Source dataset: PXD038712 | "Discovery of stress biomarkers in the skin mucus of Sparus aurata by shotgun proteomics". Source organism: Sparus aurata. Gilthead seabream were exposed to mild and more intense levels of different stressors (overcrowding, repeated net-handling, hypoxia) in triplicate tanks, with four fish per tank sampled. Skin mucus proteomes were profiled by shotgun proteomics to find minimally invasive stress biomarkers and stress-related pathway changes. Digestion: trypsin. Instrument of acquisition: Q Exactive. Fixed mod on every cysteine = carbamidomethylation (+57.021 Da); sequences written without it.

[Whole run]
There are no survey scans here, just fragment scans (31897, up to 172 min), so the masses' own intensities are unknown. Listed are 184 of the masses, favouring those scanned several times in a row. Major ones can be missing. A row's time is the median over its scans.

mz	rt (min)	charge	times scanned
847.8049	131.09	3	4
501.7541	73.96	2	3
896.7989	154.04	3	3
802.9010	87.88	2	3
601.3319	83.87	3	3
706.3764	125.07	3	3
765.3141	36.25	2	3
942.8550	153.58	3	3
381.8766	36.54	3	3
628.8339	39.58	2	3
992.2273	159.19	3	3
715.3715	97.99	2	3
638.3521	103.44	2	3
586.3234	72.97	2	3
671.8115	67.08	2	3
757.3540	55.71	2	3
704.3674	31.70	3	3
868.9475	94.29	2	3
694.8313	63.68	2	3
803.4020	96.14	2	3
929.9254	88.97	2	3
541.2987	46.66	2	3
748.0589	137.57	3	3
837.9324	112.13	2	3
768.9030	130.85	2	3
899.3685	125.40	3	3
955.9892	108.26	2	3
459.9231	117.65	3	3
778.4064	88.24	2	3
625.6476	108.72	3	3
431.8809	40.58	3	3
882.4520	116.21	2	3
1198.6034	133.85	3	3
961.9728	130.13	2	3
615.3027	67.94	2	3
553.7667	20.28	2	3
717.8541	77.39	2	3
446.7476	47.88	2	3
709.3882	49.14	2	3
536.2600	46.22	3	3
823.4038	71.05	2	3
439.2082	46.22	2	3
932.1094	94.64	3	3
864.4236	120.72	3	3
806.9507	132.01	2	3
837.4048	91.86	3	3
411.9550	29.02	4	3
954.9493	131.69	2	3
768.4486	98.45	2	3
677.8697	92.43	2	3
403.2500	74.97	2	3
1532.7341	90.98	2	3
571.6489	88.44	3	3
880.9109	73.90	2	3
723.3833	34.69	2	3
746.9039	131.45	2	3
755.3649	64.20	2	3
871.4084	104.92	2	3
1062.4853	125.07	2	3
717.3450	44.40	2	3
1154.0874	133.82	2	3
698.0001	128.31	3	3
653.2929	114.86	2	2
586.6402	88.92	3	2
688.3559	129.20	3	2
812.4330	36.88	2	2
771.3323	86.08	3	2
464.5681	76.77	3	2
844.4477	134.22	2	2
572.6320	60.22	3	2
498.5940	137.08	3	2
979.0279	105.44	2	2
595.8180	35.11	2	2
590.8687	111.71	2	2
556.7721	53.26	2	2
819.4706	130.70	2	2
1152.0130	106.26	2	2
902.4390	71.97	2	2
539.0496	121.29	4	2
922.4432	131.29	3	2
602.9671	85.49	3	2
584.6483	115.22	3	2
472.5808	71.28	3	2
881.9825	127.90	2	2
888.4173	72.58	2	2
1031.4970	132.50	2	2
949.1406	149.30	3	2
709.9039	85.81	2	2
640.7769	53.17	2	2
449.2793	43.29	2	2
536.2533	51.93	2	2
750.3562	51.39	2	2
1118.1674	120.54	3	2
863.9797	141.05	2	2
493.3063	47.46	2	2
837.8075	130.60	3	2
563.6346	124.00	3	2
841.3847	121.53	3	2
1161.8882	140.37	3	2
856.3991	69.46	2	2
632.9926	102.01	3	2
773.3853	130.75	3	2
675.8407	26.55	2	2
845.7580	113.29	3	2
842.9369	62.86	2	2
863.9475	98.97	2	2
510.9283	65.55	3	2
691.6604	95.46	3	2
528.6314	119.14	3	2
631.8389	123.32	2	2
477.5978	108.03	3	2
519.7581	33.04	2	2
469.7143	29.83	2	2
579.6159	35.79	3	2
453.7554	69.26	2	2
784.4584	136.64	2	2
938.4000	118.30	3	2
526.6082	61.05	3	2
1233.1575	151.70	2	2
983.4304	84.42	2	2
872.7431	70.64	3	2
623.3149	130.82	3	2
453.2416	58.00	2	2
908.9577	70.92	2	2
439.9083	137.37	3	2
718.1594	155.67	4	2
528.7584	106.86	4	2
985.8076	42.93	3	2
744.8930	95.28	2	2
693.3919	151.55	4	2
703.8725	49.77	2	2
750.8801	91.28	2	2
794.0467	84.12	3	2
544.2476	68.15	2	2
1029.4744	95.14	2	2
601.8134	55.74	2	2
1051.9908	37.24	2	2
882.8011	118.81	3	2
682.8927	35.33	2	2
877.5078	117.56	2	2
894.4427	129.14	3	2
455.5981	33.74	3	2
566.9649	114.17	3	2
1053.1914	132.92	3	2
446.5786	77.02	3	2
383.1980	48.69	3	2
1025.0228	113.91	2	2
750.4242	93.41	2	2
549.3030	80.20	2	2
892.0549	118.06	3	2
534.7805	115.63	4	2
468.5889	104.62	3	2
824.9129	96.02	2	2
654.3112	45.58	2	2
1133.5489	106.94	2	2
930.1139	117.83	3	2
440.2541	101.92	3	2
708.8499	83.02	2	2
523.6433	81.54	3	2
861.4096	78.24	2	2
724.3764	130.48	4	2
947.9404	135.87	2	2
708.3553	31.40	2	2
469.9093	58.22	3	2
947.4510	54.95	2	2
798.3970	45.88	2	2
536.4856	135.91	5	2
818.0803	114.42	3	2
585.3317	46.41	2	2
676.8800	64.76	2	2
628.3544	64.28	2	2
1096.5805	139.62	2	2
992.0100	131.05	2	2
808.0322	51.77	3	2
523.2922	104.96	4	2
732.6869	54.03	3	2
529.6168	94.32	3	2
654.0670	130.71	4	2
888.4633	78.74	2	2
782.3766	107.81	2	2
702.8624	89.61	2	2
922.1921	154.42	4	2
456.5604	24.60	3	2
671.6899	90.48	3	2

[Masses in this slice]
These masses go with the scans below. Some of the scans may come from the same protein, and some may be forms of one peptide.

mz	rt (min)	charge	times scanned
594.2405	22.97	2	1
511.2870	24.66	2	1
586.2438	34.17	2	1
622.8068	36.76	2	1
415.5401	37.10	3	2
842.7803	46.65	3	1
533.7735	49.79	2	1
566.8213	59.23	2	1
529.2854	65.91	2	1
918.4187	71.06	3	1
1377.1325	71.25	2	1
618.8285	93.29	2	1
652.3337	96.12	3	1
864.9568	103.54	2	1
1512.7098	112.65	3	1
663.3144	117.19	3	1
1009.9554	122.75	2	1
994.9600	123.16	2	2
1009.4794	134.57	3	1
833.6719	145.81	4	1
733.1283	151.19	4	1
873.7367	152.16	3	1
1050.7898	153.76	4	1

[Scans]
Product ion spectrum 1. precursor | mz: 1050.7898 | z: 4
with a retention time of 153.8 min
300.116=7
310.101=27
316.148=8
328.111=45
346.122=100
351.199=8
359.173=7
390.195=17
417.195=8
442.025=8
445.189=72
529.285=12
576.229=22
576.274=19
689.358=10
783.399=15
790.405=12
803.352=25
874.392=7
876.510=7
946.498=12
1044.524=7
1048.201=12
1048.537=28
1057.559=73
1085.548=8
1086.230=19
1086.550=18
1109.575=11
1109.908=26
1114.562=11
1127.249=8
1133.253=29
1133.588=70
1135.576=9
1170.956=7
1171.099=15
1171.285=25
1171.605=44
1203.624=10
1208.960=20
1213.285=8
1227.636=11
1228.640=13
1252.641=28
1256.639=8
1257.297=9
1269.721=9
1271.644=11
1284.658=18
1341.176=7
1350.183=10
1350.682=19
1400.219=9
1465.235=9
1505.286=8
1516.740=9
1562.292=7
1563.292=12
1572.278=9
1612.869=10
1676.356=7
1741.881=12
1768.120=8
Assigned peaks:
| m/z | ion |
|---|---|
| 316.148 | SEV internal |
| 328.111 | b3-H2O |
| 346.122 | b3 |
| 359.173 | MNI internal |
| 390.195 | y3 |
| 417.195 | a4 |
| 445.189 | b4 |
| 529.285 | y9(2+) |
| 576.229 | b5 |
| 576.274 | y4 |
| 689.358 | y5 |
| 790.405 | y6 |
| 803.352 | b7 |
| 874.392 | b8 |
| 946.498 | y16(2+) |
| 1048.201 | y27(3+) |
| 1048.537 | y27(3+) 13C |
| 1057.559 | y9 |
| 1085.548 | y18(2+) |
| 1109.575 | y29(3+) |
| 1109.908 | y29(3+) 13C |
| 1133.253 | y30(3+) |
| 1133.588 | y30(3+) 13C |
| 1170.956 | y31(3+) |
| 1171.285 | y31(3+) 13C |
| 1208.960 | b33(3+) |
| 1252.641 | y33(3+) |
| 1271.644 | b12 |
| 1350.682 | b13-H2O |
| 1465.235 | y25(2+) |
| 1572.278 | b28(2+) |
Peptide matches:
1. (+42.01)-SSEVMNIAALGRPFTLGMLYDAHRDELIPGLTLWDQK, 90%
From: B30.2/SPRY domain-containing protein (LOC115570627, A0A671Y2X0)

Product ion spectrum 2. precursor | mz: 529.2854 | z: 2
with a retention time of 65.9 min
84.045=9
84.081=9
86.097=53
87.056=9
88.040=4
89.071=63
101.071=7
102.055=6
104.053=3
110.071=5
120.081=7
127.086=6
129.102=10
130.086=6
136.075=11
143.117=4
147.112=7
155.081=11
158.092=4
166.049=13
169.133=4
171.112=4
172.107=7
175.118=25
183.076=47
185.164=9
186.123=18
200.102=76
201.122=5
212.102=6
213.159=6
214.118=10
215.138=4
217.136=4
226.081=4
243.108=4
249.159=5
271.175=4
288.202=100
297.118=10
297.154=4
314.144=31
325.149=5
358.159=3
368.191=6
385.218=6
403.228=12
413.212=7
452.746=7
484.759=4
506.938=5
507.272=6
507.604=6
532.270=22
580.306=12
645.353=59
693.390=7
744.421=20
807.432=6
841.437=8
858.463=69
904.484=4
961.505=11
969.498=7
Assigned peaks:
| m/z | ion |
|---|---|
| 84.045 | imm E-H2O |
| 86.097 | imm L/I |
| 87.056 | imm N |
| 88.040 | imm D |
| 101.071 | imm Q |
| 102.055 | imm E |
| 158.092 | y1-NH3 |
| 175.118 | y1 |
| 271.175 | y2-NH3 |
| 288.202 | y2 |
| 314.144 | QNA internal |
| 325.149 | b3-NH3 |
| 358.159 | LED internal |
| 385.218 | y3-H2O |
| 403.228 | y3 |
| 413.212 | b4 |
| 532.270 | y4 |
| 645.353 | y5 |
Peptide matches:
1. VQNALEDLR, 99%
From: a variant or close relative of B30.2/SPRY domain-containing protein (LOC115570627, A0A671Y2X0)

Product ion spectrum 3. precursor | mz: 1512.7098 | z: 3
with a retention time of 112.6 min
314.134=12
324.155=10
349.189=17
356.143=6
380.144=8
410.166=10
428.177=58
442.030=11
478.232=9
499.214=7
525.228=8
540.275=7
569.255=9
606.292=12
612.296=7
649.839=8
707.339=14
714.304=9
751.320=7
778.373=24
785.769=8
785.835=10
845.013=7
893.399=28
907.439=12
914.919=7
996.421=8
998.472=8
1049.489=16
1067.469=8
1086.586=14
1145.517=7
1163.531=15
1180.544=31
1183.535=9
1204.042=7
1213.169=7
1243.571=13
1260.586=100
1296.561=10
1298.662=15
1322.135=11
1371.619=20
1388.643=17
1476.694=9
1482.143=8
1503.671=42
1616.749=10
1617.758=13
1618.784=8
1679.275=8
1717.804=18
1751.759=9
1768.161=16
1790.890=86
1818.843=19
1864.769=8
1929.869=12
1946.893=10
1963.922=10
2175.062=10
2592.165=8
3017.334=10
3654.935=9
Assigned peaks: -
Peptide matches: no reliable match

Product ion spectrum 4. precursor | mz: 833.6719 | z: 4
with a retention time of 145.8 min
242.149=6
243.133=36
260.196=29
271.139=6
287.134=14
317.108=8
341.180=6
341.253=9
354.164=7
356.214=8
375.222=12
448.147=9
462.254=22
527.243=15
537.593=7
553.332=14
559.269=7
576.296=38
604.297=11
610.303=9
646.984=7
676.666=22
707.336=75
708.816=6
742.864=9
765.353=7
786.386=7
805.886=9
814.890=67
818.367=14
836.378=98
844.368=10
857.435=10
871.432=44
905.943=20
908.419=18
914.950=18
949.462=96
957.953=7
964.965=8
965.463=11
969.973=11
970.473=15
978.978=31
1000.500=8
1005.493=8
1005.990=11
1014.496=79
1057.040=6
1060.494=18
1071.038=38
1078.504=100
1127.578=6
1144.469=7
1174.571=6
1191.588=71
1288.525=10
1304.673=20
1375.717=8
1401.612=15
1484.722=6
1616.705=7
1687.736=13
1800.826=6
Assigned peaks: -
Peptide matches: unknown

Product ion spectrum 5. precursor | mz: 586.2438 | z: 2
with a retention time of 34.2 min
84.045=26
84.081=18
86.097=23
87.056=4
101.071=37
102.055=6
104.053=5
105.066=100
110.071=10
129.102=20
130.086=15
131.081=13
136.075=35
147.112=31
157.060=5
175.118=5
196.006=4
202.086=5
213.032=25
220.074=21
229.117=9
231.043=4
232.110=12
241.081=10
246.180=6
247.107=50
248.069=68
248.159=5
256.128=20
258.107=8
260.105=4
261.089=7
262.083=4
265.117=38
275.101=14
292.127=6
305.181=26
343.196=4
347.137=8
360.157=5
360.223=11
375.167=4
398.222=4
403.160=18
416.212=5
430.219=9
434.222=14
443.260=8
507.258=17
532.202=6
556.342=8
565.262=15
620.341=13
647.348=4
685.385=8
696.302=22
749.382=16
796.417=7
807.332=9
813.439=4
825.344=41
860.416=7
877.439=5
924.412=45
Assigned peaks:
| m/z | ion |
|---|---|
| 84.045 | imm E-H2O |
| 84.081 | imm K-NH3 |
| 102.055 | imm E |
| 104.053 | imm M |
| 129.102 | y1-H2O |
| 130.086 | y1-NH3 |
| 147.112 | y1 |
| 220.074 | a2 |
| 248.069 | b2 |
| 248.159 | y2 |
| 305.181 | y3 |
| 347.137 | b3 |
| 360.157 | VEM internal |
| 416.212 | y4-H2O |
| 434.222 | y4 |
| 565.262 | y5 |
| 696.302 | y6 |
| 807.332 | y7-H2O |
| 825.344 | y7 |
| 924.412 | y8 |
Peptide matches:
1. SCVEMMEGTK, 99%
From: B30.2/SPRY domain-containing protein (LOC115570627, A0A671Y2X0)
Probably co-isolated: EYQELM(+15.99)NVK [z=2] - y2 246.180, y3 360.223, y4 507.258, y5 620.341, y6 749.382, y7 877.439

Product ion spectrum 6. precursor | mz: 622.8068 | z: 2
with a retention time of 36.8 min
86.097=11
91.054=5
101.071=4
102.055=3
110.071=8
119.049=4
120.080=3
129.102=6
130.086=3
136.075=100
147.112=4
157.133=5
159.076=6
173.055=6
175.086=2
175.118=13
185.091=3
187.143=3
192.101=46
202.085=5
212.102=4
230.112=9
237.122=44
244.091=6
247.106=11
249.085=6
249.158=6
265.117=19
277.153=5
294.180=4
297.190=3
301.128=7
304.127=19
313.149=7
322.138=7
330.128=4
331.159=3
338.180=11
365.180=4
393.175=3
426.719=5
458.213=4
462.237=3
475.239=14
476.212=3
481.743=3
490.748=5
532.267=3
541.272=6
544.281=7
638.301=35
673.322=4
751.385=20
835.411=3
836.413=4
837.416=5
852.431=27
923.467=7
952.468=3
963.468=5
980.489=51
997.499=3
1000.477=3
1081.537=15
Assigned peaks:
| m/z | ion |
|---|---|
| 86.097 | imm L/I |
| 110.071 | imm H |
| 136.075 | imm Y |
| 159.076 | TG internal |
| 175.118 | y1 |
| 212.102 | TGA-H2O internal |
| 230.112 | TGA internal |
| 237.122 | a2 |
| 247.106 | b2-H2O |
| 249.158 | IY-CO internal |
| 265.117 | b2 |
| 277.153 | IY internal |
| 301.128 | YH internal |
| 304.127 | b3-H2O |
| 322.138 | b3 |
| 331.159 | TGAT internal |
| 338.180 | y2 |
| 365.180 | a4 |
| 393.175 | b4 |
| 426.719 | y6(2+) |
| 458.213 | y3-NH3 |
| 462.237 | y7(2+) |
| 475.239 | y3 |
| 476.212 | b5-H2O |
| 481.743 | y8-H2O(2+) |
| 490.748 | y8(2+) |
| 532.267 | y9-H2O(2+) |
| 541.272 | y9(2+) |
| 638.301 | y4 |
| 751.385 | y5 |
| 835.411 | y6-NH3 |
| 852.431 | y6 |
| 923.467 | y7 |
| 963.468 | y8-NH3 |
| 980.489 | y8 |
| 1081.537 | y9 |
Peptide matches:
1. YTGATIYHYR, 99%
From: B30.2/SPRY domain-containing protein (LOC115570627, A0A671Y2X0)

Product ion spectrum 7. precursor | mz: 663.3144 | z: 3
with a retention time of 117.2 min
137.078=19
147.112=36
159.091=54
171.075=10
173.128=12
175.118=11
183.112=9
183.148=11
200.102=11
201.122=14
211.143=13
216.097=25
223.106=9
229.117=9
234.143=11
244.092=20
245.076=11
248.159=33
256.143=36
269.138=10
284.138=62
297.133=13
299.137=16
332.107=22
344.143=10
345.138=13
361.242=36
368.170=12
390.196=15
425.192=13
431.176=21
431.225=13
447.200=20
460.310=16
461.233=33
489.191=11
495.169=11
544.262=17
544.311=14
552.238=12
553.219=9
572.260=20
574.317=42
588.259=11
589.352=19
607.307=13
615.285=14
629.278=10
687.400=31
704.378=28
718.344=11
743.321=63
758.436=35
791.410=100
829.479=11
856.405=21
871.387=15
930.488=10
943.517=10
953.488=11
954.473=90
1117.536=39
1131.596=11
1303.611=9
Assigned peaks:
| m/z | ion |
|---|---|
| 147.112 | y1 |
| 159.091 | imm W |
| 248.159 | y2 |
| 332.107 | SDE internal |
| 344.143 | DEV internal |
| 345.138 | TNE internal |
| 361.242 | y3 |
| 431.176 | SDEV internal |
| 447.200 | PWY internal |
| 460.310 | y4 |
| 489.191 | b5 |
| 495.169 | YSDE internal |
| 588.259 | b6 |
| 589.352 | y5 |
| 704.378 | y6 |
| 791.410 | y7 |
| 871.387 | b8 |
| 954.473 | y8 |
| 1117.536 | y9 |
| 1303.611 | y10 |
Peptide matches:
1. GSTNEVPWYYSDEVLTK, 99%
From: a variant or close relative of B30.2/SPRY domain-containing protein (LOC115570627, A0A671Y2X0)

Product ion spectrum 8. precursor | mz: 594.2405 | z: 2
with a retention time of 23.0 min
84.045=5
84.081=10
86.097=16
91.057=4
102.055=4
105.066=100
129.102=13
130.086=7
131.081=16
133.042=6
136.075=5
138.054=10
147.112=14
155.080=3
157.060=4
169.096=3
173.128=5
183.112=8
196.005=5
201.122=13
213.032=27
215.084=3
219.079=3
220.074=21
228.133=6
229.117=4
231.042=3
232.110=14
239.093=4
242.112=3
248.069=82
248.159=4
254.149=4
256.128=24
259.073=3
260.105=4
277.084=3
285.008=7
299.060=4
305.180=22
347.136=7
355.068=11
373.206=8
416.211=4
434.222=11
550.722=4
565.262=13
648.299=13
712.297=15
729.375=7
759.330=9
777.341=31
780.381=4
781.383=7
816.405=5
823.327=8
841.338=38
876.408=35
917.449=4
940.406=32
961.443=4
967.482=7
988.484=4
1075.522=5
Relative to scan 5, this peptide measures about 15.99 Da heavier. Recurring here: scan 5's b2, b3, y1, y2, y3, y4 and y5. Shifted by that mass: that scan's y6 to 712.297, y7 to 841.338, y8 to 940.406.
Assigned peaks:
| m/z | ion |
|---|---|
| 84.045 | imm E-H2O |
| 84.081 | imm K-NH3 |
| 102.055 | imm E |
| 129.102 | y1-H2O |
| 130.086 | y1-NH3 |
| 133.042 | imm C(cam) |
| 147.112 | y1 |
| 220.074 | a2 |
| 248.069 | b2 |
| 248.159 | y2 |
| 305.180 | y3 |
| 347.136 | b3 |
| 416.211 | y4-H2O |
| 434.222 | y4 |
| 550.722 | y9(2+) |
| 565.262 | y5 |
| 648.299 | y6-CH4SO |
| 712.297 | y6 |
| 777.341 | y7-CH4SO |
| 823.327 | y7-H2O |
| 841.338 | y7 |
| 876.408 | y8-CH4SO |
| 940.406 | y8 |
Peptide matches:
1. SCVEM(+15.99)MEGTK, 95%
From: B30.2/SPRY domain-containing protein (LOC115570627, A0A671Y2X0)
Probably co-isolated: LSATSPTGTPEK [z=2] - b2 201.122, b4 373.206, y7 729.375, b9 816.405, y9 917.449, y10 988.484, y11 1075.522

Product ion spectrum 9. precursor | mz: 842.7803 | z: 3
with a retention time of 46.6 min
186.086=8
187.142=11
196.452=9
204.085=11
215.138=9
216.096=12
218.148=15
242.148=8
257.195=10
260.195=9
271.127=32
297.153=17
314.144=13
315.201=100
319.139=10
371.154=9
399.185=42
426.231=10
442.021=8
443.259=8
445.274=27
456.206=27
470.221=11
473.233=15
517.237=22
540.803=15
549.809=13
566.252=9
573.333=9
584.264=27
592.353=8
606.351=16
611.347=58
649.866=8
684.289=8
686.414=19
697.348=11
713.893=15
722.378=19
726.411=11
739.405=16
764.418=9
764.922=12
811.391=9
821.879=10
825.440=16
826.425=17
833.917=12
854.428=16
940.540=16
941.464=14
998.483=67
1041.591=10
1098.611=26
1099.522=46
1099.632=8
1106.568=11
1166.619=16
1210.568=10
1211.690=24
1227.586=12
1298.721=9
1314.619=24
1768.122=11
Assigned peaks: -
Peptide matches: unassigned

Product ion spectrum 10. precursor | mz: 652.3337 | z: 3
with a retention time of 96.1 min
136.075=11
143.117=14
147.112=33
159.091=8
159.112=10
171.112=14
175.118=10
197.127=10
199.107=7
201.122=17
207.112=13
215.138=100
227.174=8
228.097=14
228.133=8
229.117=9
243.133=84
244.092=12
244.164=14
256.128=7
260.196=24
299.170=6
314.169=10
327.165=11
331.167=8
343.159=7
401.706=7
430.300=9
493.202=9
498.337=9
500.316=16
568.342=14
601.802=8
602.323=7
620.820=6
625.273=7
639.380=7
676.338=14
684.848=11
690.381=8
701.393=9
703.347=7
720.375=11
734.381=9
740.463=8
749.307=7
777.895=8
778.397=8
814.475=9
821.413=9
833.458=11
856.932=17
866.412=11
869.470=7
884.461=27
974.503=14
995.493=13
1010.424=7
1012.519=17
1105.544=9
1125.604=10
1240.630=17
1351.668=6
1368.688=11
Assigned peaks:
| m/z | ion |
|---|---|
| 143.117 | AV-CO internal |
| 147.112 | y1 |
| 171.112 | AV internal |
| 201.122 | DI-CO internal |
| 215.138 | a2 |
| 228.133 | VQ internal |
| 229.117 | DI internal |
| 243.133 | b2 |
| 244.092 | QD internal |
| 260.196 | y2 |
| 299.170 | IQG internal |
| 314.169 | b3 |
| 343.159 | VQD internal |
| 430.300 | y4 |
| 620.820 | y11(2+) |
| 676.338 | y12-NH3(2+) |
| 684.848 | y12(2+) |
| 690.381 | y6 |
| 734.381 | y13(2+) |
| 777.895 | y14(2+) |
| 778.397 | y14(2+) 13C |
| 821.413 | y15(2+) |
| 856.932 | y16(2+) |
| 884.461 | y8 |
| 995.493 | y9-NH3 |
| 1012.519 | y9 |
| 1125.604 | y10 |
| 1240.630 | y11 |
| 1351.668 | y12-NH3 |
| 1368.688 | y12 |
Peptide matches:
1. LEASSVQDIQGHMEAVIK, 99%
From: B30.2/SPRY domain-containing protein (LOC115570627, A0A671Y2X0)

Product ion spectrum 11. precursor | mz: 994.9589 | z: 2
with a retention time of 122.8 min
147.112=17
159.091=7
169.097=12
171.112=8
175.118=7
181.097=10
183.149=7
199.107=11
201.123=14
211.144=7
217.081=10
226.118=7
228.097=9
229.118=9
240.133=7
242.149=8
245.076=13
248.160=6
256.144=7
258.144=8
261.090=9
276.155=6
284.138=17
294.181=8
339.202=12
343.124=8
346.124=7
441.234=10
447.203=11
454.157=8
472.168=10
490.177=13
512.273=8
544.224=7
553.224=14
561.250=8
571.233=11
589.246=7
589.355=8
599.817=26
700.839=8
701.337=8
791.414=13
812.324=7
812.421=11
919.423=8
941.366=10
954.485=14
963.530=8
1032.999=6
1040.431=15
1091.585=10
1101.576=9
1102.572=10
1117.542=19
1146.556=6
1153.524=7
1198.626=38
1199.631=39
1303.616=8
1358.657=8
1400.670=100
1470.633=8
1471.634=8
Against scan 7, the neutral mass is about 0.98 Da heavier. The peaks in common include that scan's y1, y2, y5, y7, y8, y9 and y10. Shifted by that mass: that scan's b5 to 490.177, b6 to 589.246.
Assigned peaks:
| m/z | ion |
|---|---|
| 147.112 | y1 |
| 159.091 | imm W |
| 228.097 | b3-H2O |
| 248.160 | y2 |
| 343.124 | b4-H2O |
| 346.124 | TN(+0.98)E internal |
| 447.203 | PWY internal |
| 472.168 | b5-H2O |
| 490.177 | b5 |
| 561.250 | a6 |
| 571.233 | b6-H2O |
| 589.246 | b6 |
| 589.355 | y5 |
| 700.839 | y11(2+) |
| 701.337 | y11(2+) 13C |
| 791.414 | y7 |
| 812.324 | PWYYSD internal |
| 954.485 | y8 |
| 1117.542 | y9 |
| 1303.616 | y10 |
| 1400.670 | y11 |
Peptide matches:
1. GSTN(+0.98)EVPWYYSDEVLTK, 98%
From: a variant or close relative of B30.2/SPRY domain-containing protein (LOC115570627, A0A671Y2X0)

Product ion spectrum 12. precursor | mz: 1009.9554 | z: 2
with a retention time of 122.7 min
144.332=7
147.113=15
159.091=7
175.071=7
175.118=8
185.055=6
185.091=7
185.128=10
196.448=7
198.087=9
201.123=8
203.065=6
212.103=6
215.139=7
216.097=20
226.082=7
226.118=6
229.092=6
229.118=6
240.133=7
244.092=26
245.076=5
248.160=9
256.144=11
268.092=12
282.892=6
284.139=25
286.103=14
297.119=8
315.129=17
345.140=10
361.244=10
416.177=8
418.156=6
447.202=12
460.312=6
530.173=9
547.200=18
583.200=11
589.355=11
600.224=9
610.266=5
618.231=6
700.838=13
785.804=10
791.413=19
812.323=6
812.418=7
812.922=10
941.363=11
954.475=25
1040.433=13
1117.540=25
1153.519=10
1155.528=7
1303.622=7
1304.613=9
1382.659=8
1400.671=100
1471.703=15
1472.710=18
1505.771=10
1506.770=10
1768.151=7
Assigned peaks:
| m/z | ion |
|---|---|
| 147.113 | y1 |
| 159.091 | imm W |
| 175.071 | a2 |
| 185.055 | b2-H2O |
| 198.087 | TN-H2O internal |
| 201.123 | EV-CO internal |
| 203.065 | b2 |
| 215.139 | LT internal |
| 216.097 | TN internal |
| 226.082 | NE-H2O internal |
| 229.118 | EV internal |
| 244.092 | NE internal |
| 245.076 | DE internal |
| 248.160 | y2 |
| 256.144 | PW-CO internal |
| 284.139 | PW internal |
| 286.103 | b3-H2O |
| 297.119 | NEA-H2O internal |
| 315.129 | NEA internal |
| 345.140 | TNE internal |
| 361.244 | y3 |
| 416.177 | TNEA internal |
| 418.156 | b4 |
| 447.202 | PWY internal |
| 460.312 | y4 |
| 530.173 | b5-NH3 |
| 547.200 | b5 |
| 589.355 | y5 |
| 600.224 | b6-H2O |
| 610.266 | PWYY internal |
| 618.231 | b6 |
| 700.838 | y11(2+) |
| 791.413 | y7 |
| 812.323 | PWYYSD internal |
| 954.475 | y8 |
| 1117.540 | y9 |
| 1303.622 | y10 |
| 1382.659 | y11-H2O |
| 1400.671 | y11 |
| 1471.703 | y12 |
| 1472.710 | y12 13C |
Peptide matches:
1. DSTNEAPWYYSDEVLTK as its M+1 isotope, 99%
From: a variant or close relative of B30.2/SPRY domain-containing protein (LOC115570627, A0A671Y2X0)

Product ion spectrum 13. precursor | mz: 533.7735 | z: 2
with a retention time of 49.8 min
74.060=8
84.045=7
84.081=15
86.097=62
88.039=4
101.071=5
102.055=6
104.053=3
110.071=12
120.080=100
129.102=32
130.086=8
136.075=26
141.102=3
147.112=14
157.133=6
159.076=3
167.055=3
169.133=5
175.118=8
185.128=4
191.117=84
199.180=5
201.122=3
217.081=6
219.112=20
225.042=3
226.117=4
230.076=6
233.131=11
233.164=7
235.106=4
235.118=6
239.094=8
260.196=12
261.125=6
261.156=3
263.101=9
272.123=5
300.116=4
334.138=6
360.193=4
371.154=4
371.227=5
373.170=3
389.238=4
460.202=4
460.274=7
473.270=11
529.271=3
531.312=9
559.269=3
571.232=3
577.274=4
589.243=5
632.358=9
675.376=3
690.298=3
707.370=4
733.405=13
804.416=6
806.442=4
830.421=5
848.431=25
Assigned peaks:
| m/z | ion |
|---|---|
| 74.060 | imm T |
| 84.045 | imm E-H2O |
| 84.081 | imm K-NH3 |
| 86.097 | imm L/I |
| 88.039 | imm D |
| 102.055 | imm E |
| 120.080 | imm F |
| 129.102 | y1-H2O |
| 130.086 | y1-NH3 |
| 147.112 | y1 |
| 191.117 | a2 |
| 217.081 | DT internal |
| 219.112 | b2 |
| 235.106 | FD-CO internal |
| 260.196 | y2 |
| 263.101 | FD internal |
| 272.123 | AAE internal |
| 334.138 | b3 |
| 371.227 | y3-H2O |
| 373.170 | TAAE internal |
| 389.238 | y3 |
| 460.274 | y4 |
| 531.312 | y5 |
| 632.358 | y6 |
| 733.405 | y7 |
| 830.421 | y8-H2O |
| 848.431 | y8 |
Peptide matches:
1. AFDTTAAELK, 99%
From: a variant or close relative of B30.2/SPRY domain-containing protein (LOC115570627, A0A671Y2X0)

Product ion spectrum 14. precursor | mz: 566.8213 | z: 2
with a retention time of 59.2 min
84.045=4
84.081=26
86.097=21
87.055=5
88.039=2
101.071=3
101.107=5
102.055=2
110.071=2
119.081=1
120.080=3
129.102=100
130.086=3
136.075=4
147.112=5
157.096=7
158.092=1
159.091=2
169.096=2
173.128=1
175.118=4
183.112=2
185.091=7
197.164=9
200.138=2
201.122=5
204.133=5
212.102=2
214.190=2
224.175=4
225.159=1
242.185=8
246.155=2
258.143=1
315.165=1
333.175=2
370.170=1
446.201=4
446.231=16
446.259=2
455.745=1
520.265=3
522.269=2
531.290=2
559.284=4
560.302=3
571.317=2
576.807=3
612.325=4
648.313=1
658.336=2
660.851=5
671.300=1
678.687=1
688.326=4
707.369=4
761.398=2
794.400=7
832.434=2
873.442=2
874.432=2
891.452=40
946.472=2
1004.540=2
Assigned peaks:
| m/z | ion |
|---|---|
| 84.045 | imm E-H2O |
| 84.081 | imm K-NH3 |
| 86.097 | imm L/I |
| 87.055 | imm N |
| 101.107 | a1 |
| 102.055 | imm E |
| 120.080 | imm F |
| 129.102 | y1-H2O |
| 130.086 | y1-NH3 |
| 147.112 | y1 |
| 204.133 | y2 |
| 214.190 | a2 |
| 224.175 | b2-H2O |
| 225.159 | b2-NH3 |
| 242.185 | b2 |
| 315.165 | y3-H2O |
| 333.175 | y3 |
| 446.201 | PSFN internal |
| 446.231 | y8(2+) |
| 446.259 | y4 |
| 559.284 | PSFNI internal |
| 560.302 | y5 |
| 688.326 | PSFNIE internal |
| 707.369 | y6 |
| 794.400 | y7 |
| 873.442 | y8-H2O |
| 874.432 | y8-NH3 |
| 891.452 | y8 |
| 1004.540 | y9 |
Peptide matches:
1. KIPSFNIEGK, 99%
From: a variant or close relative of B30.2/SPRY domain-containing protein (LOC115570627, A0A671Y2X0)

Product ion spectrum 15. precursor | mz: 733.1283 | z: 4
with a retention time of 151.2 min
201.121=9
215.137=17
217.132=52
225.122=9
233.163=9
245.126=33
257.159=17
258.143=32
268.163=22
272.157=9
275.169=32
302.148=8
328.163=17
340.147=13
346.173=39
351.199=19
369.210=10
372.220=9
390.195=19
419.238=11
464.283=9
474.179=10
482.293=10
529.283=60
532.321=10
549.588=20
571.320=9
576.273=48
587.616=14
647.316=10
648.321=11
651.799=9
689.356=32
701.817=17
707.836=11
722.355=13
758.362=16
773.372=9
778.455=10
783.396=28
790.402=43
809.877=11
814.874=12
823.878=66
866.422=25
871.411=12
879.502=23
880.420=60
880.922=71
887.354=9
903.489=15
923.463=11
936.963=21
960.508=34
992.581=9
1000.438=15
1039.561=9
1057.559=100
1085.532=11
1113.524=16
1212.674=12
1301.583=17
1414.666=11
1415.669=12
Relative to scan 1, the neutral mass is about 1270.65 Da lighter. Recurring here: that scan's y3, y4, y5, y6, y9, y9(2+) and y18(2+). Moved by the same mass, divided by the ion's charge: scan 1's b28(2+) to 936.963 (b16(2+) here).
Assigned peaks:
| m/z | ion |
|---|---|
| 215.137 | TL internal |
| 217.132 | a2 |
| 245.126 | b2 |
| 257.159 | y2-H2O |
| 258.143 | y2-NH3 |
| 268.163 | IPG internal |
| 272.157 | TLG internal |
| 275.169 | y2 |
| 302.148 | LGM internal |
| 328.163 | b3-H2O |
| 346.173 | b3 |
| 369.210 | PGLT internal |
| 390.195 | y3 |
| 482.293 | PGLTL internal |
| 529.283 | y9(2+) |
| 549.588 | b14(3+) |
| 576.273 | y4 |
| 647.316 | b6 |
| 689.356 | y5 |
| 773.372 | y6-NH3 |
| 790.402 | y6 |
| 814.874 | b14-H2O(2+) |
| 823.878 | b14(2+) |
| 871.411 | b15-H2O(2+) |
| 880.420 | b15(2+) |
| 880.922 | b15(2+) 13C |
| 903.489 | y7 |
| 923.463 | b8 |
| 936.963 | b16(2+) |
| 960.508 | y8 |
| 1057.559 | y9 |
| 1085.532 | y18(2+) |
Peptide matches:
1. PFTLGMLYDAHRDELIPGLTLWDQK, 99%
From: B30.2/SPRY domain-containing protein (LOC115570627, A0A671Y2X0)

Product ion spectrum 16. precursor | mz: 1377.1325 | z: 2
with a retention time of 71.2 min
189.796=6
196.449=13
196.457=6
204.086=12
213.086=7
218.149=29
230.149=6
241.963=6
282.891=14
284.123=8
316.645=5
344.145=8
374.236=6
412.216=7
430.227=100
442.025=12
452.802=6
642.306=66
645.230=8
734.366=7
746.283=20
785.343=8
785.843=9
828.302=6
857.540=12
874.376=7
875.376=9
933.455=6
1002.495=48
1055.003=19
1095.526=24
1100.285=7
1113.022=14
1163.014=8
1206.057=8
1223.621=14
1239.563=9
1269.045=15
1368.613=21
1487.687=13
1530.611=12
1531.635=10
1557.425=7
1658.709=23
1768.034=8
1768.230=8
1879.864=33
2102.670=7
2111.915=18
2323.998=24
Assigned peaks:
| m/z | ion |
|---|---|
| 213.086 | PD internal |
| 218.149 | y2 |
| 230.149 | TK internal |
| 284.123 | PDA internal |
| 344.145 | b3 |
| 412.216 | y4-H2O |
| 430.227 | y4 |
| 642.306 | y6 |
| 645.230 | b6 |
| 746.283 | b7 |
| 785.343 | PEEWDK internal |
| 874.376 | b8 |
| 1055.003 | y18(2+) |
| 1095.526 | y10 |
| 1223.621 | y11 |
| 1368.613 | prec-NH3(2+) |
| 1530.611 | b13 |
| 1658.709 | b14 |
| 1879.864 | y16 |
| 2111.915 | b18 |
| 2323.998 | b20 |
Peptide matches:
1. IDDADDTKPEEWDKPENIPDPDAK, 90%
From: Calreticulin (calr3b, A0A671YW03)

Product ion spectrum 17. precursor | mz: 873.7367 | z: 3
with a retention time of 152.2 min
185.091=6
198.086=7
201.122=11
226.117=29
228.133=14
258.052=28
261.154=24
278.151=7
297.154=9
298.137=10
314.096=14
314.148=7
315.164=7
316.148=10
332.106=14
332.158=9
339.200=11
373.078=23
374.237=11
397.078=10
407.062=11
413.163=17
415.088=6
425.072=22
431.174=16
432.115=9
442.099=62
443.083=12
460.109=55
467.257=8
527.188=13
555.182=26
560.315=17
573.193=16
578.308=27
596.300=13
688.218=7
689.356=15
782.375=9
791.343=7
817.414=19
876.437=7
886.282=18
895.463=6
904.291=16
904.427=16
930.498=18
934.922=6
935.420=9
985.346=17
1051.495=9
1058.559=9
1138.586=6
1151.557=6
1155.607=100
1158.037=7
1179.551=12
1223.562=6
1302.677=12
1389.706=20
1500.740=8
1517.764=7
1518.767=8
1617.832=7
Assigned peaks:
| m/z | ion |
|---|---|
| 201.122 | SL internal |
| 226.117 | PQ internal |
| 228.133 | VQ internal |
| 258.052 | b2 |
| 261.154 | y2 |
| 297.154 | VQS-H2O internal |
| 298.137 | DSL-H2O internal |
| 314.096 | DDT-H2O internal |
| 314.148 | SFP-H2O internal |
| 315.164 | VQS internal |
| 316.148 | DSL internal |
| 332.106 | DDT internal |
| 332.158 | SFP internal |
| 339.200 | PQI internal |
| 373.078 | b3 |
| 374.237 | y3 |
| 413.163 | N(-17.03)DSL internal |
| 431.174 | DSLD internal |
| 432.115 | a4 |
| 442.099 | b4-H2O |
| 443.083 | b4-NH3 |
| 460.109 | b4 |
| 467.257 | PQIQ internal |
| 555.182 | b5-H2O |
| 560.315 | y4 |
| 573.193 | b5 |
| 578.308 | y9(2+) |
| 596.300 | PQIQE internal |
| 688.218 | b6 |
| 689.356 | y5 |
| 782.375 | PQIQEW internal |
| 817.414 | y6 |
| 886.282 | b8-H2O |
| 904.291 | b8 |
| 930.498 | y7 |
| 985.346 | b9-H2O |
| 1058.559 | y8 |
| 1138.586 | y9-NH3 |
| 1155.607 | y9 |
| 1302.677 | y10 |
| 1389.706 | y11 |
| 1500.740 | y12-NH3 |
| 1517.764 | y12 |
| 1518.767 | y12 13C |
Peptide matches:
1. CN(-17.03)DSLDDTVVQSFPQIQEWLNK, 75%
From: B30.2/SPRY domain-containing protein (LOC115570627, A0A671Y2X0), if the peptide is right

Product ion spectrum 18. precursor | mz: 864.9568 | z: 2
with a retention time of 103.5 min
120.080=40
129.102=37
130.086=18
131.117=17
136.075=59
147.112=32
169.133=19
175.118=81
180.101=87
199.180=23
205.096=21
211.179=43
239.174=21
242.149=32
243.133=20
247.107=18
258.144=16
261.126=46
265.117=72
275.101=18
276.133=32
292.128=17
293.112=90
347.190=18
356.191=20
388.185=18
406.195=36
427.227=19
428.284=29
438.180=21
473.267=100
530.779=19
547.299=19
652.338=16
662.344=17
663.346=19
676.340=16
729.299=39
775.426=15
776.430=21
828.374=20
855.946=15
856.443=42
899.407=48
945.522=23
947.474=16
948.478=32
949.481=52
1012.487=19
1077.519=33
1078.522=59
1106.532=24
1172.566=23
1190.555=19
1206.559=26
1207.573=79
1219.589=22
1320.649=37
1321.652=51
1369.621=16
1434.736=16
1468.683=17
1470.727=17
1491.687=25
Assigned peaks:
| m/z | ion |
|---|---|
| 175.118 | y1 |
| 242.149 | b2 |
| 356.191 | b3 |
| 427.227 | b4 |
| 473.267 | y7(2+) |
| 530.779 | y8(2+) |
| 547.299 | y4 |
| 676.340 | y5 |
| 855.946 | prec-H2O(2+) |
| 856.443 | prec-NH3(2+) |
| 945.522 | y7 |
| 1172.566 | y9-NH3 |
| 1470.727 | y12-NH3 |
Peptide matches:
1. LQNALEDLREIQMR, 99%
From: B30.2/SPRY domain-containing protein (LOC115570627, A0A671Y2X0)

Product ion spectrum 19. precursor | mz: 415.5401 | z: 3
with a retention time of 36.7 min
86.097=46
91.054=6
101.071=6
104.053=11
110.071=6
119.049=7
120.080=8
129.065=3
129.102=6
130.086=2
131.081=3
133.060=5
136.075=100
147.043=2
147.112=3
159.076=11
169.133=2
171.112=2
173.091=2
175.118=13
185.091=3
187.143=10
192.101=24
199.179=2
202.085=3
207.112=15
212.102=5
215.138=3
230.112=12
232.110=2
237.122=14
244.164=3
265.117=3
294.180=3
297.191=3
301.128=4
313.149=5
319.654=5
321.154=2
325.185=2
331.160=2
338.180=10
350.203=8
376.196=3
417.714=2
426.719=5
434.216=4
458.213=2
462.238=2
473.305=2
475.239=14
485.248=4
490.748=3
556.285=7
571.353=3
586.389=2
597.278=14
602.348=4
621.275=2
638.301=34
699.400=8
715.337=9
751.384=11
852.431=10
Same neutral mass as scan 6, in a different charge state and at about the same time. Recurring here: that scan's y2, y3, y4, y5, y6, y6(2+), y7(2+) and y8(2+).
Assigned peaks:
| m/z | ion |
|---|---|
| 86.097 | imm L/I |
| 101.071 | GA-CO internal |
| 110.071 | imm H |
| 129.065 | GA internal |
| 131.081 | TG-CO internal |
| 136.075 | imm Y |
| 159.076 | TG internal |
| 173.091 | AT internal |
| 175.118 | y1 |
| 187.143 | TI-CO internal |
| 212.102 | TGA-H2O internal |
| 215.138 | TI internal |
| 230.112 | TGA internal |
| 237.122 | a2 |
| 265.117 | b2 |
| 301.128 | YH internal |
| 319.654 | y4(2+) |
| 321.154 | y2-NH3 |
| 331.160 | TGAT internal |
| 338.180 | y2 |
| 376.196 | y5(2+) |
| 417.714 | y6-H2O(2+) |
| 426.719 | y6(2+) |
| 458.213 | y3-NH3 |
| 462.238 | y7(2+) |
| 475.239 | y3 |
| 490.748 | y8(2+) |
| 621.275 | y4-NH3 |
| 638.301 | y4 |
| 751.384 | y5 |
| 852.431 | y6 |
Peptide matches:
1. YTGATIYHYR, 99%
From: B30.2/SPRY domain-containing protein (LOC115570627, A0A671Y2X0)

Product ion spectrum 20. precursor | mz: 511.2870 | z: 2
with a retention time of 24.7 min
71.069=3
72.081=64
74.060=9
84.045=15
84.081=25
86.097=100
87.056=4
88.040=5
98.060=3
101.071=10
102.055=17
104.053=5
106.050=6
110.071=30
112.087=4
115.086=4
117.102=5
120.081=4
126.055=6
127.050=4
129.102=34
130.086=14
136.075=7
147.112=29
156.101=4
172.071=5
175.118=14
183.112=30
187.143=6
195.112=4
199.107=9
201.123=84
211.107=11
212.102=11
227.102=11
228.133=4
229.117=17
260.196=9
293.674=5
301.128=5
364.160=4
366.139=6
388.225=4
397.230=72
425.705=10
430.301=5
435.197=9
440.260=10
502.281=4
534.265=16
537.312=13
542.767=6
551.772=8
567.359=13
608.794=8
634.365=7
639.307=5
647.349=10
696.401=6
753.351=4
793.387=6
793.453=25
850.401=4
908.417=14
Assigned peaks:
| m/z | ion |
|---|---|
| 72.081 | imm V |
| 84.045 | imm E-H2O |
| 84.081 | imm K-NH3 |
| 86.097 | imm L/I |
| 102.055 | a1 |
| 110.071 | imm H |
| 129.102 | y1-H2O |
| 130.086 | y1-NH3 |
| 147.112 | y1 |
| 199.107 | PE-CO internal |
| 201.123 | a2 |
| 211.107 | b2-H2O |
| 227.102 | PE internal |
| 229.117 | b2 |
| 260.196 | y2 |
| 364.160 | PEH internal |
| 388.225 | y7-H2O(2+) |
| 397.230 | y7(2+) |
| 430.301 | y4 |
| 435.197 | PEHA internal |
| 502.281 | prec-H2O(2+) |
| 534.265 | PEHAV internal |
| 567.359 | y5 |
| 647.349 | PEHAVL internal |
| 696.401 | y6 |
| 793.453 | y7 |
Peptide matches:
1. EVPEHAVLK, 99%
From: Heterogeneous nuclear ribonucleoprotein U (HNRNPU, A0A671WKQ2)

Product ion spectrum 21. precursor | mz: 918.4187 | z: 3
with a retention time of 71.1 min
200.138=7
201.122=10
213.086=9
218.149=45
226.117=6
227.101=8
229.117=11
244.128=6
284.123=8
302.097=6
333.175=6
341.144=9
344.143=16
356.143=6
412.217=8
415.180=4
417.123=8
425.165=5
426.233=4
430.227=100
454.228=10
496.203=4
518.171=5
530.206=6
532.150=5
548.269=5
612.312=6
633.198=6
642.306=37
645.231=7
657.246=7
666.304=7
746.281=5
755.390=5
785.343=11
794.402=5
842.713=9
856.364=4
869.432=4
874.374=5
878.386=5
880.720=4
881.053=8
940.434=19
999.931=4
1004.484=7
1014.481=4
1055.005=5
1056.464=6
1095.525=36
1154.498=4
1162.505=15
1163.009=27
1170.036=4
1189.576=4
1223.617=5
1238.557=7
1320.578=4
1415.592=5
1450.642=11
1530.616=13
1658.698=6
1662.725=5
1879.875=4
The same neutral mass as scan 16, in a different charge state and at about the same time. The peaks in common include scan 16's b14, y2, y4, y6, y10, y11, y16 and y18(2+).
Assigned peaks:
| m/z | ion |
|---|---|
| 200.138 | y2-H2O |
| 201.122 | a2 |
| 213.086 | PD internal |
| 218.149 | y2 |
| 227.101 | PE internal |
| 229.117 | b2 |
| 244.128 | DK internal |
| 284.123 | PDA internal |
| 302.097 | DDA internal |
| 333.175 | y3 |
| 341.144 | PEN internal |
| 344.143 | b3 |
| 356.143 | PEE internal |
| 412.217 | y4-H2O |
| 415.180 | b4 |
| 417.123 | DDAD internal |
| 425.165 | PDPD internal |
| 430.227 | y4 |
| 454.228 | PENI internal |
| 496.203 | PDPDA internal |
| 530.206 | b5 |
| 548.269 | y10(2+) |
| 612.312 | y11(2+) |
| 642.306 | y6 |
| 645.231 | b6 |
| 657.246 | PEEWD internal |
| 666.304 | PENIPD internal |
| 746.281 | b7 |
| 755.390 | y7 |
| 785.343 | PEEWDK internal |
| 856.364 | b8-H2O |
| 869.432 | y8 |
| 874.374 | b8 |
| 878.386 | b15(2+) |
| 880.720 | y23(3+) |
| 881.053 | y23(3+) 13C |
| 940.434 | y16(2+) |
| 999.931 | b17(2+) |
| 1004.484 | y17(2+) |
| 1055.005 | y18(2+) |
| 1056.464 | b18(2+) |
| 1095.525 | y10 |
| 1162.505 | b20(2+) |
| 1163.009 | b20(2+) 13C |
| 1170.036 | y20(2+) |
| 1223.617 | y11 |
| 1320.578 | y23(2+) |
| 1415.592 | b12 |
| 1530.616 | b13 |
| 1658.698 | b14 |
| 1879.875 | y16 |
Peptide matches:
1. IDDADDTKPEEWDKPENIPDPDAK, 99%
From: Calreticulin (calr3b, A0A671YW03)

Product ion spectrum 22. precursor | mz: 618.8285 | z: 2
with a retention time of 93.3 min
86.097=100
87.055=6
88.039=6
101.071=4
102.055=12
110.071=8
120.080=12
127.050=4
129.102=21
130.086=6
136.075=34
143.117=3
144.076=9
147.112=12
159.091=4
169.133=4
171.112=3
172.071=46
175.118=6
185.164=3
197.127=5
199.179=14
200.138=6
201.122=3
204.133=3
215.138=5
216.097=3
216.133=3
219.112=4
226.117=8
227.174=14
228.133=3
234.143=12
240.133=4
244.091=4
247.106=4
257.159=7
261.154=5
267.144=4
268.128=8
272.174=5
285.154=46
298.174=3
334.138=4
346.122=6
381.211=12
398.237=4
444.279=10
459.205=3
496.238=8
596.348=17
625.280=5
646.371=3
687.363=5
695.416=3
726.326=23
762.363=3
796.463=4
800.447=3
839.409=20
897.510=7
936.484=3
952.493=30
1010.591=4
Assigned peaks:
| m/z | ion |
|---|---|
| 86.097 | imm L/I |
| 87.055 | a1 |
| 88.039 | imm D |
| 102.055 | imm E |
| 120.080 | imm F |
| 129.102 | y1-H2O |
| 130.086 | y1-NH3 |
| 143.117 | GI-CO internal |
| 144.076 | a2 |
| 147.112 | y1 |
| 171.112 | GI internal |
| 172.071 | b2 |
| 197.127 | LT-H2O internal |
| 199.179 | IL-CO internal |
| 215.138 | LT internal |
| 216.133 | y2-H2O |
| 227.174 | IL internal |
| 234.143 | y2 |
| 257.159 | a3 |
| 267.144 | b3-H2O |
| 268.128 | b3-NH3 |
| 285.154 | b3 |
| 346.122 | TED internal |
| 381.211 | y3 |
| 398.237 | b4 |
| 459.205 | LTED internal |
| 496.238 | y4 |
| 625.280 | y5 |
| 726.326 | y6 |
| 839.409 | y7 |
| 952.493 | y8 |
Peptide matches:
1. NGILLTEDFSK, 99%
From: a variant or close relative of B30.2/SPRY domain-containing protein (LOC115570627, A0A671Y2X0)

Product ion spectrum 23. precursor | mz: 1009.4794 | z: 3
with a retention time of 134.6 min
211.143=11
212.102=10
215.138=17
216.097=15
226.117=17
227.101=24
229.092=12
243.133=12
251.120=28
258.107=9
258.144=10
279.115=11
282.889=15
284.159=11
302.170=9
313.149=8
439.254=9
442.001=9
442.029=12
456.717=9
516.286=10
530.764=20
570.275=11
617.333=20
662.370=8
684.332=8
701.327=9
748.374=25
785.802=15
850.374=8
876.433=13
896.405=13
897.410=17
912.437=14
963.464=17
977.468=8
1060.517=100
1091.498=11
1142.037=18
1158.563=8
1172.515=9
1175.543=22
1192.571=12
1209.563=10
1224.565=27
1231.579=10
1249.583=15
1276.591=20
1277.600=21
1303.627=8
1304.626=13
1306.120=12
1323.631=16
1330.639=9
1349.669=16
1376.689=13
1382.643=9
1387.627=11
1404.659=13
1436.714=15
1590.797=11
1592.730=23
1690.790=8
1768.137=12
Assigned peaks: -
Peptide matches: none found

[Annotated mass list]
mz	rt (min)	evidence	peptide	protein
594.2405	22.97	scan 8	SCVEM(+15.99)MEGTK	B30.2/SPRY domain-containing protein (A0A671Y2X0)
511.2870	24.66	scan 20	EVPEHAVLK	HNRNPU
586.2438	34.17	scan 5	SCVEMMEGTK	B30.2/SPRY domain-containing protein (A0A671Y2X0)
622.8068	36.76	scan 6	YTGATIYHYR	B30.2/SPRY domain-containing protein (A0A671Y2X0)
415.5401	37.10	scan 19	YTGATIYHYR	B30.2/SPRY domain-containing protein (A0A671Y2X0)
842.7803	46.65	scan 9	unassigned	-
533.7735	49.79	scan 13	AFDTTAAELK	a variant or close relative of B30.2/SPRY domain-containing protein (A0A671Y2X0)
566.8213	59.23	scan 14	KIPSFNIEGK	a variant or close relative of B30.2/SPRY domain-containing protein (A0A671Y2X0)
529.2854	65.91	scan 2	VQNALEDLR	a variant or close relative of B30.2/SPRY domain-containing protein (A0A671Y2X0)
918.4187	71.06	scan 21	IDDADDTKPEEWDKPENIPDPDAK	calr3b
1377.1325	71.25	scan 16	IDDADDTKPEEWDKPENIPDPDAK	calr3b
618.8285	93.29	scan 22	NGILLTEDFSK	a variant or close relative of B30.2/SPRY domain-containing protein (A0A671Y2X0)
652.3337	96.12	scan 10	LEASSVQDIQGHMEAVIK	B30.2/SPRY domain-containing protein (A0A671Y2X0)
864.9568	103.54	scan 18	LQNALEDLREIQMR	B30.2/SPRY domain-containing protein (A0A671Y2X0)
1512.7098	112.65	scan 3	unassigned	-
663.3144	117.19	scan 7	GSTNEVPWYYSDEVLTK	a variant or close relative of B30.2/SPRY domain-containing protein (A0A671Y2X0)
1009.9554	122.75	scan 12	DSTNEAPWYYSDEVLTK as its M+1 isotope	a variant or close relative of B30.2/SPRY domain-containing protein (A0A671Y2X0)
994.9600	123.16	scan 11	GSTN(+0.98)EVPWYYSDEVLTK	a variant or close relative of B30.2/SPRY domain-containing protein (A0A671Y2X0)
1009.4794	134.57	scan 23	unassigned	-
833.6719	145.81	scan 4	unassigned	-
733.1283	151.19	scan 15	PFTLGMLYDAHRDELIPGLTLWDQK	B30.2/SPRY domain-containing protein (A0A671Y2X0)
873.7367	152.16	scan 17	CN(-17.03)DSLDDTVVQSFPQIQEWLNK (uncertain)	B30.2/SPRY domain-containing protein (A0A671Y2X0), if the peptide is right
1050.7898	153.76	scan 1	(+42.01)-SSEVMNIAALGRPFTLGMLYDAHRDELIPGLTLWDQK	B30.2/SPRY domain-containing protein (A0A671Y2X0)

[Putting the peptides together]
- Scans 1, 2, 5, 6, 7, 8, 10, 11, 12, 13, 14, 15, 18, 19 and 22: 12 peptides of B30.2/SPRY domain-containing protein (LOC115570627, A0A671Y2X0) or of its close relatives. Scan 17 may belong here too.